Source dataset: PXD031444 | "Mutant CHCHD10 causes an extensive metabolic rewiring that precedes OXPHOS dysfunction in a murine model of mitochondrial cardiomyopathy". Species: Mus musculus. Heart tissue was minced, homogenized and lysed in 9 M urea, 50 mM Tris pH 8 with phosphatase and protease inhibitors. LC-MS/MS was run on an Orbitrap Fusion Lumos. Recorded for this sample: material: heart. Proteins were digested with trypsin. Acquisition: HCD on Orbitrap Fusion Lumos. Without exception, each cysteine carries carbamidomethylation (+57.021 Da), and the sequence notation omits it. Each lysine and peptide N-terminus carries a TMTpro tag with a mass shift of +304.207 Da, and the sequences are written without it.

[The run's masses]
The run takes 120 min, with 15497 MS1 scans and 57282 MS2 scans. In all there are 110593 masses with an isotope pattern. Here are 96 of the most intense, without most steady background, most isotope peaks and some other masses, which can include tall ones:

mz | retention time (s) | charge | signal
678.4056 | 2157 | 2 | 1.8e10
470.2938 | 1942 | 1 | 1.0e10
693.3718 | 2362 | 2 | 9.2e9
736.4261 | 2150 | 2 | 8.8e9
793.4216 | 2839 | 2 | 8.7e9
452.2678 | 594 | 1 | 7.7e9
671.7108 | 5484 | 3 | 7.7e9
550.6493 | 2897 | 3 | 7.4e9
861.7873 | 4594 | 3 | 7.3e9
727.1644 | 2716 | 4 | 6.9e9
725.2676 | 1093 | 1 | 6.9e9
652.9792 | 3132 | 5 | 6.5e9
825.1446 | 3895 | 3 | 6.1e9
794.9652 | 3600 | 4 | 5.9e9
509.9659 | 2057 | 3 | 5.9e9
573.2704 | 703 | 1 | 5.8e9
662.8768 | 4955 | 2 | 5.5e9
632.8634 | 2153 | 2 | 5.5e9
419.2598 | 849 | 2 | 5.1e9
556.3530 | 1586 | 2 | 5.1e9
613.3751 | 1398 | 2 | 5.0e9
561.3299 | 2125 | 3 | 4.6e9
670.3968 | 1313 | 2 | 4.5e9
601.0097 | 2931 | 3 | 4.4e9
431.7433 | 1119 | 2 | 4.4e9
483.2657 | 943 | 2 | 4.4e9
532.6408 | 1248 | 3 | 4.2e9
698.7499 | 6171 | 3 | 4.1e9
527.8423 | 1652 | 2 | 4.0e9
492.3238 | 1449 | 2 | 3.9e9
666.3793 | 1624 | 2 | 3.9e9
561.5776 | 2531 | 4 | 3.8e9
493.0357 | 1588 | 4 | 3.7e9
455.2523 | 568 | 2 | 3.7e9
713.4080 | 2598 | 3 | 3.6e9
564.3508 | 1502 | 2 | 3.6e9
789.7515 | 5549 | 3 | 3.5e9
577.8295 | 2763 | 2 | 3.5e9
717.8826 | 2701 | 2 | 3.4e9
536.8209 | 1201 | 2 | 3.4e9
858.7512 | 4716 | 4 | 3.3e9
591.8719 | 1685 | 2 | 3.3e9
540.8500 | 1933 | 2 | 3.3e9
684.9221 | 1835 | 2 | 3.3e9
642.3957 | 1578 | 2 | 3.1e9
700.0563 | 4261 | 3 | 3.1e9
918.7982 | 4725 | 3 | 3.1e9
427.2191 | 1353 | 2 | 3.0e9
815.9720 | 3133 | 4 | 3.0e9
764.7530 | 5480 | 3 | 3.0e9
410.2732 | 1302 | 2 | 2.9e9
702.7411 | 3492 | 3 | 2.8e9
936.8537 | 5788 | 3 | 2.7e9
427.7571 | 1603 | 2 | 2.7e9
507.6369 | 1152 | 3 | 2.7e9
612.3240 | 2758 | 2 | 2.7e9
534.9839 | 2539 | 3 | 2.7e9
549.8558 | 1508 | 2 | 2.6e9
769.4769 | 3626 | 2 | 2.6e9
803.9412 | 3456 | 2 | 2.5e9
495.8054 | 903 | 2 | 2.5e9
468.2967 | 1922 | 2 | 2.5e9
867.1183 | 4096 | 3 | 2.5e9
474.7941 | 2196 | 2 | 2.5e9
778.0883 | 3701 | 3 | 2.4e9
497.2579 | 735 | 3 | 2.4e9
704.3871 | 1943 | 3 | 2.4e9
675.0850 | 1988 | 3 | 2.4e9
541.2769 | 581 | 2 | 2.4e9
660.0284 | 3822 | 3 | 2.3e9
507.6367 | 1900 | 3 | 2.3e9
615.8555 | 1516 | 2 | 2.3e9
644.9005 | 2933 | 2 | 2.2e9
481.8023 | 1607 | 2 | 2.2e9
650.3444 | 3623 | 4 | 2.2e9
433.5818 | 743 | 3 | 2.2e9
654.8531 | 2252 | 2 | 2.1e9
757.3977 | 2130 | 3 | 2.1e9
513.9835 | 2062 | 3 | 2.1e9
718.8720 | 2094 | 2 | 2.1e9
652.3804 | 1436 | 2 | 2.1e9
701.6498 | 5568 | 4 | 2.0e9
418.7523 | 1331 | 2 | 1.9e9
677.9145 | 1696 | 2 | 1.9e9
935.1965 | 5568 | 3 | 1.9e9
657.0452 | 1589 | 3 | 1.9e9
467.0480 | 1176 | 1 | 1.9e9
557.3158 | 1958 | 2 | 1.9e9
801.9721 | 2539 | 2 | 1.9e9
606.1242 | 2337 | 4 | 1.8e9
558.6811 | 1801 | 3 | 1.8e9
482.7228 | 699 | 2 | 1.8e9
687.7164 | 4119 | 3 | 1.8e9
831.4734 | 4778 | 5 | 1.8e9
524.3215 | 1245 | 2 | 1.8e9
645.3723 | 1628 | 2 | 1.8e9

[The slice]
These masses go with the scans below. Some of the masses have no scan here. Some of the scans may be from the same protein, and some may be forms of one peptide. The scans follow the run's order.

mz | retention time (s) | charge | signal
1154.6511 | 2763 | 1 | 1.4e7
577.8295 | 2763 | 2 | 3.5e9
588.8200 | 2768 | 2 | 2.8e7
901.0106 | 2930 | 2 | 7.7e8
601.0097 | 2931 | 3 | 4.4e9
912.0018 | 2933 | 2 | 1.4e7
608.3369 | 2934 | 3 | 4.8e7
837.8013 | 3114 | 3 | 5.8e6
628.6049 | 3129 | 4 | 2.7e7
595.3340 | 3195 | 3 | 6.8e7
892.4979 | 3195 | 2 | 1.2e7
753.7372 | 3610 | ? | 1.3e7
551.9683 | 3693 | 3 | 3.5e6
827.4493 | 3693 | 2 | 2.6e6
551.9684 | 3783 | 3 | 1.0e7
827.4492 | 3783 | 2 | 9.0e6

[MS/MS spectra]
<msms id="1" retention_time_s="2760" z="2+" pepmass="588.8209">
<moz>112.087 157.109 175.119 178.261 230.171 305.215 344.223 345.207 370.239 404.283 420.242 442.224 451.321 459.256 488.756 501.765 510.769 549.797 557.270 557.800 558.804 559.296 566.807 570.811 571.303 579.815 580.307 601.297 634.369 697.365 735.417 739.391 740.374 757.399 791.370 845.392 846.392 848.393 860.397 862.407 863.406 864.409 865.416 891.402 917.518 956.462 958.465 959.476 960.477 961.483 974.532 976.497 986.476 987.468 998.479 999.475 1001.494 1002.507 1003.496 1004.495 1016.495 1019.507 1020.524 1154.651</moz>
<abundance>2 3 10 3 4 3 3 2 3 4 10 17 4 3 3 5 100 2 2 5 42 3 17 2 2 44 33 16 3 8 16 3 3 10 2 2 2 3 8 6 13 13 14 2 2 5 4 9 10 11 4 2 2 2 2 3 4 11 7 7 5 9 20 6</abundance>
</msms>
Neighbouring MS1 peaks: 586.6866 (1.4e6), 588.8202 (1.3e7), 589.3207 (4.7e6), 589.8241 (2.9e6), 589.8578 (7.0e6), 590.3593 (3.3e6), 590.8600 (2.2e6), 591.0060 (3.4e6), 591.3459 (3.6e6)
Best hit: DTFAALGR and a sodium ion in place of a proton (+21.982 Da), position not fixed by the fragments - 25%
Protein: Myosin regulatory light chain 2, ventricular/cardiac muscle isoform (Myl2, P51667) (or a close relative), if the peptide is right
Ions assigned: 579.815 [p-18^2]; 580.307 [p-17^2]; 442.224 [b1]; 735.417 [y7]; 175.119 [y1]; 305.215 [cleaved tag]; 157.109 [y1-18]; 634.369 [y6]; 112.087 [imm(R-17)]

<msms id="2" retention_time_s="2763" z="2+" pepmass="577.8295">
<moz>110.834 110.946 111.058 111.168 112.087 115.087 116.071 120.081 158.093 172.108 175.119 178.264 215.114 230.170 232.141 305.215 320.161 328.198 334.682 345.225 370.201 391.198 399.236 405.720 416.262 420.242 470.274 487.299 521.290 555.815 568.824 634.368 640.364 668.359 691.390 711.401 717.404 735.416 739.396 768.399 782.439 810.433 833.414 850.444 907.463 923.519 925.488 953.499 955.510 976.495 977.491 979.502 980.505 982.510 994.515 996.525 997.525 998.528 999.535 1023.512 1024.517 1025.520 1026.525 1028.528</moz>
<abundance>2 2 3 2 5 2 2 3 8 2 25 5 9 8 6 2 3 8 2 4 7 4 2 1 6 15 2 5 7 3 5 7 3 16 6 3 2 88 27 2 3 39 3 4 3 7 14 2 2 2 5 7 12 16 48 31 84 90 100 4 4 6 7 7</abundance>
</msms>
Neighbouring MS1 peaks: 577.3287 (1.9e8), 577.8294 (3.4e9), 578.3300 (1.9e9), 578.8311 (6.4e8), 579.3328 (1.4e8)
Best hit: DTFAALGR - 99%
Protein: Myosin regulatory light chain 2, ventricular/cardiac muscle isoform (Myl2, P51667) (or a close relative)
Ions assigned: 735.416 [y7]; 810.433 [b5]; 739.396 [b4]; 175.119 [y1]; 668.359 [b3]; 420.242 [b1]; 215.114 [y2-17]; 328.198 [y3-17]; 158.093 [y1-17]; 634.368 [y6]; 923.519 [b6]; 521.290 [b2]; 416.262 [y4]; 232.141 [y2]; 568.824 [p-18^2]; 487.299 [y5]; 112.087 [imm(R-17)]; 345.225 [y3]; 391.198 [int TFAA]; 320.161 [int TFA]; 120.081 [imm(F)]; 782.439 [a5]; 711.401 [a4]; 640.364 [a3]; 399.236 [y4-17]; 717.404 [y7-18]; 470.274 [y5-17]; 305.215 [cleaved tag]

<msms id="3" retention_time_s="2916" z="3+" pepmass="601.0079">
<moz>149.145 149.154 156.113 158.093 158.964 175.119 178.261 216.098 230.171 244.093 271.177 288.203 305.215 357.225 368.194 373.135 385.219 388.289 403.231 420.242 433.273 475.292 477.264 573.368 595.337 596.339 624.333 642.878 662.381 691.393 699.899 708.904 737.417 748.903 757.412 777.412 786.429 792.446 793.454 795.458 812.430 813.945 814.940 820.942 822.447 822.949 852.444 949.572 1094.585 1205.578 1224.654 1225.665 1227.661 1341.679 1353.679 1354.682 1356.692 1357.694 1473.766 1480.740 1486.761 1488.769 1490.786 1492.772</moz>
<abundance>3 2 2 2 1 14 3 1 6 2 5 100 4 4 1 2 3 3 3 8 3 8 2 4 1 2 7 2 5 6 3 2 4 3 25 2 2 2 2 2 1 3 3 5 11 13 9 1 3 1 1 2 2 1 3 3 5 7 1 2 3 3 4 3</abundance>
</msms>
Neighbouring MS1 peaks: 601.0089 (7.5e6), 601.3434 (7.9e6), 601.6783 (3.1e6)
Best hit: DGFIDKNDLR - 99%
Protein: Myosin regulatory light chain 2, ventricular/cardiac muscle isoform (Myl2, P51667)
Ions assigned: 288.203 [y2]; 757.412 [b8^2]; 175.119 [y1]; 852.444 [b5]; 475.292 [y5^2]; 420.242 [b1]; 624.333 [b3]; 691.393 [y9^2]; 662.381 [int DKN]; 271.177 [y2-17]; 305.215 [cleaved tag]; 737.417 [b4]; 403.231 [y3]; 699.899 [b7^2]; 385.219 [y3-18]; 748.903 [b8-17^2]; 477.264 [b2]; 642.878 [b6^2]; 777.412 [int DKND]; 158.093 [y1-17]; 596.339 [a3]; 595.337 [p-17^3]; 949.572 [y5]

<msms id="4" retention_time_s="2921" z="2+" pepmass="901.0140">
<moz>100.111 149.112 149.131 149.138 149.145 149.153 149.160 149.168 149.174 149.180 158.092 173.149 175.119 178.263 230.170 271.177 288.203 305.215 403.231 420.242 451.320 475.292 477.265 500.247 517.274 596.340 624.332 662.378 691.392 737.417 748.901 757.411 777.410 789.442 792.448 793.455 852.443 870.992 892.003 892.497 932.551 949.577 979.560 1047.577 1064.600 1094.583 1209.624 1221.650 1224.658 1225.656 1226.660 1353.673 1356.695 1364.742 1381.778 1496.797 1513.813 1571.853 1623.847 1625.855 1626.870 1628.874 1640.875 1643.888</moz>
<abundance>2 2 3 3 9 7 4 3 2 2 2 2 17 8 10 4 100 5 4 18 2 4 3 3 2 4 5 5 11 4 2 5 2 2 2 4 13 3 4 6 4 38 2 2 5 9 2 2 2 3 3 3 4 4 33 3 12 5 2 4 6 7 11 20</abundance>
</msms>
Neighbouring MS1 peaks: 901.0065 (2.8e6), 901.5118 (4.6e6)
The same neutral mass as scan 3, at another charge and at about the same time. The peaks in common include that scan's b5, b8^2, y1, y2, y3, y5, y5^2 and y9^2.
Best hit: DGFIDKNDLR - 99%
Protein: Myosin regulatory light chain 2, ventricular/cardiac muscle isoform (Myl2, P51667)
Ions assigned: 288.203 [y2]; 949.577 [y5]; 1381.778 [y9]; 420.242 [b1]; 175.119 [y1]; 852.443 [b5]; 1513.813 [b8]; 691.392 [y9^2]; 892.497 [p-17^2]; 757.411 [b8^2]; 662.378 [int DKN]; 305.215 [cleaved tag]; 624.332 [b3]; 1064.600 [y6]; 271.177 [y2-17]; 596.340 [a3]; 892.003 [p-18^2]; 932.551 [y5-17]; 475.292 [y5^2]; 403.231 [y3]; 1364.742 [y9-17]; 737.417 [b4]; 1496.797 [b8-17]; 477.265 [b2]; 500.247 [y4-17]; 517.274 [y4]; 1047.577 [y6-17]; 777.410 [int DKND]; 748.901 [b8-17^2]; 158.092 [y1-17]

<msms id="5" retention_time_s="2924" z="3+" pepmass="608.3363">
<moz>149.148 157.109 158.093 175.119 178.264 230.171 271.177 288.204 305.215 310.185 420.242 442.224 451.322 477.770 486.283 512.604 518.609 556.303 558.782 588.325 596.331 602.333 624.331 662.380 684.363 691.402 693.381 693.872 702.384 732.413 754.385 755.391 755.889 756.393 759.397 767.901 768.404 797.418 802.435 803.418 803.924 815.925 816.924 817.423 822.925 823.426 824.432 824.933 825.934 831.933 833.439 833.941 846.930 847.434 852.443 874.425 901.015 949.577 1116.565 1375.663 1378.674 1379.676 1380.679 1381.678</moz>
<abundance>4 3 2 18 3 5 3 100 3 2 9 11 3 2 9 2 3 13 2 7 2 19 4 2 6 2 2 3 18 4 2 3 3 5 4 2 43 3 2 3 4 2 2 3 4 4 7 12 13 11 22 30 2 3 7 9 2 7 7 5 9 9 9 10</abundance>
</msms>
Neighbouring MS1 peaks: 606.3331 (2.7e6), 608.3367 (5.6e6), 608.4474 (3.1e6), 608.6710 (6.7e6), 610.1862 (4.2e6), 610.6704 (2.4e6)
Relative to scan 4, the neutral mass is about 21.97 Da heavier. The peaks in common include that scan's b1, b3, y1, y2 and y5. Moved by the same mass, divided by the ion's charge: scan 4's b5 to 874.425, b8^2 to 768.404, y9^2 to 702.384.
Best hit: DGFIDKNDLR with a sodium ion in place of a proton (+21.982 Da); the site is not settled - 90%
Protein: Myosin regulatory light chain 2, ventricular/cardiac muscle isoform (Myl2, P51667)
Ions assigned: 288.204 [y2]; 768.404 [b8^2]; 602.333 [p-18^3]; 175.119 [y1]; 702.384 [y9^2]; 420.242 [b1]; 874.425 [b5]; 949.577 [y5]; 684.363 [int D(+21.98)KN]; 624.331 [b3]; 759.397 [b8-18^2]; 271.177 [y2-17]; 305.215 [cleaved tag]; 693.872 [y9-17^2]; 157.109 [y1-18]; 662.380 [int KND]; 693.381 [y9-18^2]; 158.093 [y1-17]

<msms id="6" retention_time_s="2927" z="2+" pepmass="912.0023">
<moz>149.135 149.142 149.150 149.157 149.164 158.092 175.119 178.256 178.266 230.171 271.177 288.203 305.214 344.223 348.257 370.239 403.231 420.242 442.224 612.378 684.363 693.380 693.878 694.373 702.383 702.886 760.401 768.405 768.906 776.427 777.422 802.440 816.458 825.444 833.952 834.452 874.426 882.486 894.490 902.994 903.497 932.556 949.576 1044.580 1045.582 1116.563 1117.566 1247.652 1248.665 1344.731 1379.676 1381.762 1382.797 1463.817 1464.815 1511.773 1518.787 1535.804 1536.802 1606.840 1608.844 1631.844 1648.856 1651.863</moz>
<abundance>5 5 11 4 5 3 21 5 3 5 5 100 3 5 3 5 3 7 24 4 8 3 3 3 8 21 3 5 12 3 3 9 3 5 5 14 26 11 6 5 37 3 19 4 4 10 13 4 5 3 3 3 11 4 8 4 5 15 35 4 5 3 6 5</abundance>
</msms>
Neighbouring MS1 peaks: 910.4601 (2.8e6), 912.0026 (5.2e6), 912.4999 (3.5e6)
Same neutral mass as scan 5, at another charge and at about the same time. A modification may sit on another residue here, which would move the fragments between the two sites. Recurring here: that scan's b5, b8^2, y1, y2 and y5.
Best hit: DGFIDKNDLR plus a sodium ion in place of a proton (+21.982 Da), site not determined - 90%
Protein: Myosin regulatory light chain 2, ventricular/cardiac muscle isoform (Myl2, P51667)
Ions assigned: 288.203 [y2]; 874.426 [b5]; 442.224 [b1]; 175.119 [y1]; 949.576 [y5]; 1535.804 [b8]; 702.383 [b7-17^2]; 271.177 [y2-17]; 902.994 [p-18^2]; 768.405 [b8^2]; 1631.844 [b9-17]; 305.214 [cleaved tag]; 403.231 [y3]; 932.556 [y5-17]; 158.092 [y1-17]

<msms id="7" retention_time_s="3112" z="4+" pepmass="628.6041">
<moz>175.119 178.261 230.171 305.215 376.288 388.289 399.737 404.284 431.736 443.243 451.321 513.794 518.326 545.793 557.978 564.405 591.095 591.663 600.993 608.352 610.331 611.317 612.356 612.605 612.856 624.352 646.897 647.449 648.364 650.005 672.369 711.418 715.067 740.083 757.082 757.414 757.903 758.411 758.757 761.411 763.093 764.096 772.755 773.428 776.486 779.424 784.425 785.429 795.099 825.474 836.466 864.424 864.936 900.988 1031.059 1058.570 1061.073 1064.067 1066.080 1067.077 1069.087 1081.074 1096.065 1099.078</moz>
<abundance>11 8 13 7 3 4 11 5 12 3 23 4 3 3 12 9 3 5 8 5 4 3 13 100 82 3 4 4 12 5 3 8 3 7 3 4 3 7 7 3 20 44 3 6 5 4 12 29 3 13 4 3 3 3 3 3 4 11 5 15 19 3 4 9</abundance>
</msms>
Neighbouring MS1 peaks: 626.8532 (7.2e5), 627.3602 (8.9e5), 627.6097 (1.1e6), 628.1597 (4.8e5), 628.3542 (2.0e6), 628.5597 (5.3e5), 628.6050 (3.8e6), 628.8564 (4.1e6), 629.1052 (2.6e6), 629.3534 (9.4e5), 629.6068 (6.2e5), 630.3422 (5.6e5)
Best hit: VNVKNEEIDEM(+15.99)IK, carrying a sodium ion in place of a proton (+21.982 Da) at an undetermined site - 40%
Protein: Myosin regulatory light chain 2, ventricular/cardiac muscle isoform (Myl2, P51667), if the peptide is right
Ions assigned: 612.605 [p-64^4]; 612.856 [p-64^4 M+1]; 451.321 [y1]; 825.474 [b9^2]; 431.736 [y4^2]; 399.737 [y4-64^2]; 564.405 [y2]; 711.418 [b7^2]; 305.215 [cleaved tag]; 404.284 [b1]; 513.794 [y6-64^2]; 646.897 [b6^2]; 545.793 [y6^2]; 376.288 [a1]; 900.988 [b10^2]; 518.326 [b2]; 624.352 [p-17^4]

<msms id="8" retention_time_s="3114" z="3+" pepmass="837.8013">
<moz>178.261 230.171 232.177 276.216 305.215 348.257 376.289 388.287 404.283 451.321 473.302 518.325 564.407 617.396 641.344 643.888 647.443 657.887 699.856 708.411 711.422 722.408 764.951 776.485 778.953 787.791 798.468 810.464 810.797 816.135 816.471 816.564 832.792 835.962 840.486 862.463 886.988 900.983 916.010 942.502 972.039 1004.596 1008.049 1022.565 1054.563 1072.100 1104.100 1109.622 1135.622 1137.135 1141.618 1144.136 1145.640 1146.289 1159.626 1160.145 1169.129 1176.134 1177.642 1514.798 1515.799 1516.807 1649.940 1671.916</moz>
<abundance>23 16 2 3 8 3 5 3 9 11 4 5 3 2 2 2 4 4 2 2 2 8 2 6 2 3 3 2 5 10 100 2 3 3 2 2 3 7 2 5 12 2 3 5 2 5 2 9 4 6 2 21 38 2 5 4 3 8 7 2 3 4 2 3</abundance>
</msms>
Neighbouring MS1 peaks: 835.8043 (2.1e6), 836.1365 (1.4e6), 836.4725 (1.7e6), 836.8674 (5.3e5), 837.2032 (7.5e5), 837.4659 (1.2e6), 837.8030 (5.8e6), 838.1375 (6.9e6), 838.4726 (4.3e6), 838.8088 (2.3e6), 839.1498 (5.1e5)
Best hit: VNVKNEEIDEM(+15.99)IK plus a sodium ion in place of a proton (+21.982 Da), site not determined - 40%
Protein: Myosin regulatory light chain 2, ventricular/cardiac muscle isoform (Myl2, P51667), if the peptide is right
Ions assigned: 816.471 [p-64^3]; 451.321 [y1]; 404.283 [b1]; 722.408 [b7^2]; 305.215 [cleaved tag]; 900.983 [b10^2]; 776.485 [y4-64]; 376.289 [a1]; 1022.565 [y12-64^2]; 518.325 [b2]; 647.443 [y3-64]; 657.887 [b6^2]; 564.407 [y2]; 1671.916 [b9]; 617.396 [b3]; 1004.596 [y6-64]; 840.486 [y4]; 778.953 [b8^2]; 1054.563 [y12^2]

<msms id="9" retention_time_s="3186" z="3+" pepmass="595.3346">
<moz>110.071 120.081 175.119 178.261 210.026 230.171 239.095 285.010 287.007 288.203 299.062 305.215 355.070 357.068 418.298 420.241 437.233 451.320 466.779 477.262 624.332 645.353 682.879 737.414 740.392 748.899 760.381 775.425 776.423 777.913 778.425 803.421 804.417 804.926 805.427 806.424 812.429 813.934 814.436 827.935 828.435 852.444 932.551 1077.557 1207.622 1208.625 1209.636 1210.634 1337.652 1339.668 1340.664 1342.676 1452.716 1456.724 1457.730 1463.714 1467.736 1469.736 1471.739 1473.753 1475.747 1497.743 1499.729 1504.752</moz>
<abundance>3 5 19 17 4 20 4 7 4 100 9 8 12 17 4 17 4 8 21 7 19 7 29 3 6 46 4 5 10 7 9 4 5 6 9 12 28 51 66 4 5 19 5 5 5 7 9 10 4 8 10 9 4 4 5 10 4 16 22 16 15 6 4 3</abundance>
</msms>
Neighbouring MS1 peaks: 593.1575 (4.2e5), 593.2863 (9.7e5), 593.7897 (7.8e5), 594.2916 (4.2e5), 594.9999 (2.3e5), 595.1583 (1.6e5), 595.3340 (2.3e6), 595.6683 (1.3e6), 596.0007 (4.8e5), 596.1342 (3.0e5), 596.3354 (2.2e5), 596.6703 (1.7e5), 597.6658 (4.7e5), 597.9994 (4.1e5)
Compared with scan 3, this peptide measures about 17.02 Da lighter. Recurring here: that scan's b1, b2, b3, b4, b5, y1 and y2. Shifted by that mass, divided by the ion's charge: that scan's b8^2 to 748.899, y5 to 932.551, y5^2 to 466.779, y9^2 to 682.879.
Best hit: DGFIDKN(-17.03)DLR - 75%
Protein: Myosin regulatory light chain 2, ventricular/cardiac muscle isoform (Myl2, P51667), if the peptide is right
Ions assigned: 288.203 [y2]; 748.899 [b8^2]; 682.879 [y9^2]; 466.779 [y5^2]; 175.119 [y1]; 852.444 [b5]; 624.332 [b3]; 420.241 [b1]; 305.215 [cleaved tag]; 477.262 [b2]; 645.353 [int DKN(-17.03)]; 740.392 [b8-17^2]; 932.551 [y5]; 120.081 [imm(F)]; 760.381 [int DKN(-17.03)D]; 737.414 [b4]

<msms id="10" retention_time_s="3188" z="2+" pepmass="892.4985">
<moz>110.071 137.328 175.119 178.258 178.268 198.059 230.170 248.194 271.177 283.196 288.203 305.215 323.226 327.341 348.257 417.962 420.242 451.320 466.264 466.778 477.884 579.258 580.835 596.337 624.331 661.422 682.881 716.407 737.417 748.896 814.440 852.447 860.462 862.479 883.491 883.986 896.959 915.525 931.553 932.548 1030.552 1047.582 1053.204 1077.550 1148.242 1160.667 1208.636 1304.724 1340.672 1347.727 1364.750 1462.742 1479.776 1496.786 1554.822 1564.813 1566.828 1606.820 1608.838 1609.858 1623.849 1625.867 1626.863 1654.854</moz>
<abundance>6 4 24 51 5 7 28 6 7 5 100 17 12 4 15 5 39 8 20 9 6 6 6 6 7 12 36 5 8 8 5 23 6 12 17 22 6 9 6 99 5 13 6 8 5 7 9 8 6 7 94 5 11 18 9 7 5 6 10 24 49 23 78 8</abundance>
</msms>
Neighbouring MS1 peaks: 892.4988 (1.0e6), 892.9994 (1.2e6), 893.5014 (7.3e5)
Compared with scan 3, this peptide measures about 17.02 Da lighter. Shared peaks include scan 3's b1, b3, b4, b5, y1 and y2. Shifted by that mass, divided by the ion's charge: that scan's b8^2 to 748.896, y5 to 932.548, y5^2 to 466.778, y9^2 to 682.881.
Best hit: DGFIDKN(-17.03)DLR - 75%
Protein: Myosin regulatory light chain 2, ventricular/cardiac muscle isoform (Myl2, P51667), if the peptide is right
Ions assigned: 288.203 [y2]; 932.548 [y5]; 1364.750 [y9]; 420.242 [b1]; 682.881 [y9^2]; 175.119 [y1]; 852.447 [b5]; 883.986 [p-17^2]; 1496.786 [b8]; 883.491 [p-18^2]; 305.215 [cleaved tag]; 1047.582 [y6]; 661.422 [int IDK]; 1479.776 [b8-17]; 466.778 [y5^2]; 915.525 [y5-17]; 748.896 [b8^2]; 737.417 [b4]; 271.177 [y2-17]; 1347.727 [y9-17]; 1160.667 [y7]; 624.331 [b3]; 596.337 [a3]; 580.835 [y7^2]; 1030.552 [y6-17]

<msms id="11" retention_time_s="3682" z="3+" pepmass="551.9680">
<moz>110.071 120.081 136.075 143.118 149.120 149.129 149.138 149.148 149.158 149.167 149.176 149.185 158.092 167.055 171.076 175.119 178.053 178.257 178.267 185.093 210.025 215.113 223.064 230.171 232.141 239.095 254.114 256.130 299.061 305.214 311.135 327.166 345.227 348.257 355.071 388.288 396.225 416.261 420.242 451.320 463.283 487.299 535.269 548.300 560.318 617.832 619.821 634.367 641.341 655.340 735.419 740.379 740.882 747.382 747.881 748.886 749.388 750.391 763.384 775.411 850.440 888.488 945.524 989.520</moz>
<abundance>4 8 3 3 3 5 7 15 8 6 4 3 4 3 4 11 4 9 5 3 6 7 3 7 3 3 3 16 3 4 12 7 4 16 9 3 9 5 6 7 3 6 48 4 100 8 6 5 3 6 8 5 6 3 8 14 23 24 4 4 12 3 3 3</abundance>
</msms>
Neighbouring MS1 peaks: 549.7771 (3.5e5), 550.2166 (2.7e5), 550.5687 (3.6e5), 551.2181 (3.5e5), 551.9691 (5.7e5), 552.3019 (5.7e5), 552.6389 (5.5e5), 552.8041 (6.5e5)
Relative to scan 2, the neutral mass is about 499.24 Da heavier. The peaks in common include scan 2's y1, y2, y3, y4, y5, y6 and y7.
Best hit: N(+0.98)DLRDTFAALGR - 99%
Protein: Myosin regulatory light chain 2, ventricular/cardiac muscle isoform (Myl2, P51667)
Ions assigned: 560.318 [y10^2]; 535.269 [b2]; 850.440 [y8]; 175.119 [y1]; 120.081 [imm(F)]; 735.419 [y7]; 617.832 [y11^2]; 215.113 [y2-17]; 487.299 [y5]; 655.340 [b9^2]; 619.821 [b8^2]; 420.242 [b1]; 416.261 [y4]; 634.367 [y6]; 305.214 [cleaved tag]; 158.092 [y1-17]; 345.227 [y3]; 989.520 [y9-17]; 232.141 [y2]

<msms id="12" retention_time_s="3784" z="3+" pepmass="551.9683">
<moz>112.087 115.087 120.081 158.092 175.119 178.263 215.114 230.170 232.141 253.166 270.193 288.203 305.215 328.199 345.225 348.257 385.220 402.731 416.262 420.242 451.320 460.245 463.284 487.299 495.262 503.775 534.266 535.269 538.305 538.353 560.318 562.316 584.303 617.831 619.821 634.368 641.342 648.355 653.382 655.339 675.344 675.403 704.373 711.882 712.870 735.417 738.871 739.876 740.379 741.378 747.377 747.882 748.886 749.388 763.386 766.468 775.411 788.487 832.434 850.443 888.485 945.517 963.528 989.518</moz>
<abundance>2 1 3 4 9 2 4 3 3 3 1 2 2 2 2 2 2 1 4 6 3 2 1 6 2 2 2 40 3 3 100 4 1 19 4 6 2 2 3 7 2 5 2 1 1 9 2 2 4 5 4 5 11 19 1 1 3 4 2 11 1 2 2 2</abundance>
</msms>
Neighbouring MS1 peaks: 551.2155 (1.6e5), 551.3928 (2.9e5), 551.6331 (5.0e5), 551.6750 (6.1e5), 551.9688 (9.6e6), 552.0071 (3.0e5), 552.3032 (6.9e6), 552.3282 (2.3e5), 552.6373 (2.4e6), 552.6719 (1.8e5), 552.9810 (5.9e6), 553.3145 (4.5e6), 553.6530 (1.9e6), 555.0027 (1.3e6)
The same precursor as scan 11, but 2 min later. Recurring here: scan 11's y3, y4, y5, y6, y7, y8, y10^2 and y11^2.
Best hit: N(+0.98)DLRDTFAALGR - 99%
Protein: Myosin regulatory light chain 2, ventricular/cardiac muscle isoform (Myl2, P51667)
Ions assigned: 560.318 [y10^2]; 535.269 [b2]; 617.831 [y11^2]; 850.443 [y8]; 175.119 [y1]; 735.417 [y7]; 655.339 [b9^2]; 487.299 [y5]; 420.242 [b1]; 634.368 [y6]; 215.114 [y2-17]; 158.092 [y1-17]; 416.262 [y4]; 619.821 [b8^2]; 232.141 [y2]; 120.081 [imm(F)]; 460.245 [b5^2]; 328.199 [y3-17]; 305.215 [cleaved tag]; 989.518 [y9-17]; 385.220 [int DLR]; 345.225 [y3]; 648.355 [b3]; 503.775 [y9^2]; 112.087 [imm(R-17)]; 832.434 [y8-18]; 495.262 [y9-17^2]; 402.731 [b4^2]; 711.882 [b10^2]; 584.303 [b7^2]; 270.193 [int LR]

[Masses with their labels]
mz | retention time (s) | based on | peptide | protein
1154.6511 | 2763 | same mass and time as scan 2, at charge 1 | DTFAALGR | Myl2 (or a close relative)
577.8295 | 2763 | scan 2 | DTFAALGR | Myl2 (or a close relative)
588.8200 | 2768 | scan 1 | DTFAALGR with a sodium ion in place of a proton (+21.982 Da) (unlocalised) (only a guess) | Myl2 (or a close relative), if the peptide is right
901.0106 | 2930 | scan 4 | DGFIDKNDLR | Myl2
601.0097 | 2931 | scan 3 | DGFIDKNDLR | Myl2
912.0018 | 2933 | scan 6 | DGFIDKNDLR, carrying a sodium ion in place of a proton (+21.982 Da) at an undetermined site | Myl2
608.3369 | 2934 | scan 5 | DGFIDKNDLR, carrying a sodium ion in place of a proton (+21.982 Da) at an undetermined site | Myl2
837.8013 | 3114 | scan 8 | VNVKNEEIDEM(+15.99)IK plus a sodium ion in place of a proton (+21.982 Da), site not determined (only a guess) | Myl2, if the peptide is right
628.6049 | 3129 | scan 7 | VNVKNEEIDEM(+15.99)IK with a sodium ion in place of a proton (+21.982 Da) (unlocalised) (only a guess) | Myl2, if the peptide is right
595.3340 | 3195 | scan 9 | DGFIDKN(-17.03)DLR (uncertain) | Myl2, if the peptide is right
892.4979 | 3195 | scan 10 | DGFIDKN(-17.03)DLR (uncertain) | Myl2, if the peptide is right
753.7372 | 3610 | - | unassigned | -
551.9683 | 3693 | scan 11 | N(+0.98)DLRDTFAALGR | Myl2
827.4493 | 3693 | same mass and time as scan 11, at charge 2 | N(+0.98)DLRDTFAALGR | Myl2
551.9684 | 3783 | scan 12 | N(+0.98)DLRDTFAALGR | Myl2
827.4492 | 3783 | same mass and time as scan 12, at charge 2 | N(+0.98)DLRDTFAALGR | Myl2

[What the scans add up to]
- Scans 2, 3, 4, 5, 6, 11 and 12: 3 peptides of Myosin regulatory light chain 2, ventricular/cardiac muscle isoform (Myl2, P51667). These scans cover residues 41-58 of its 166 residues. 1 of the peptides could also come from a close relative. Scans 1, 7, 8, 9 and 10 may belong here too.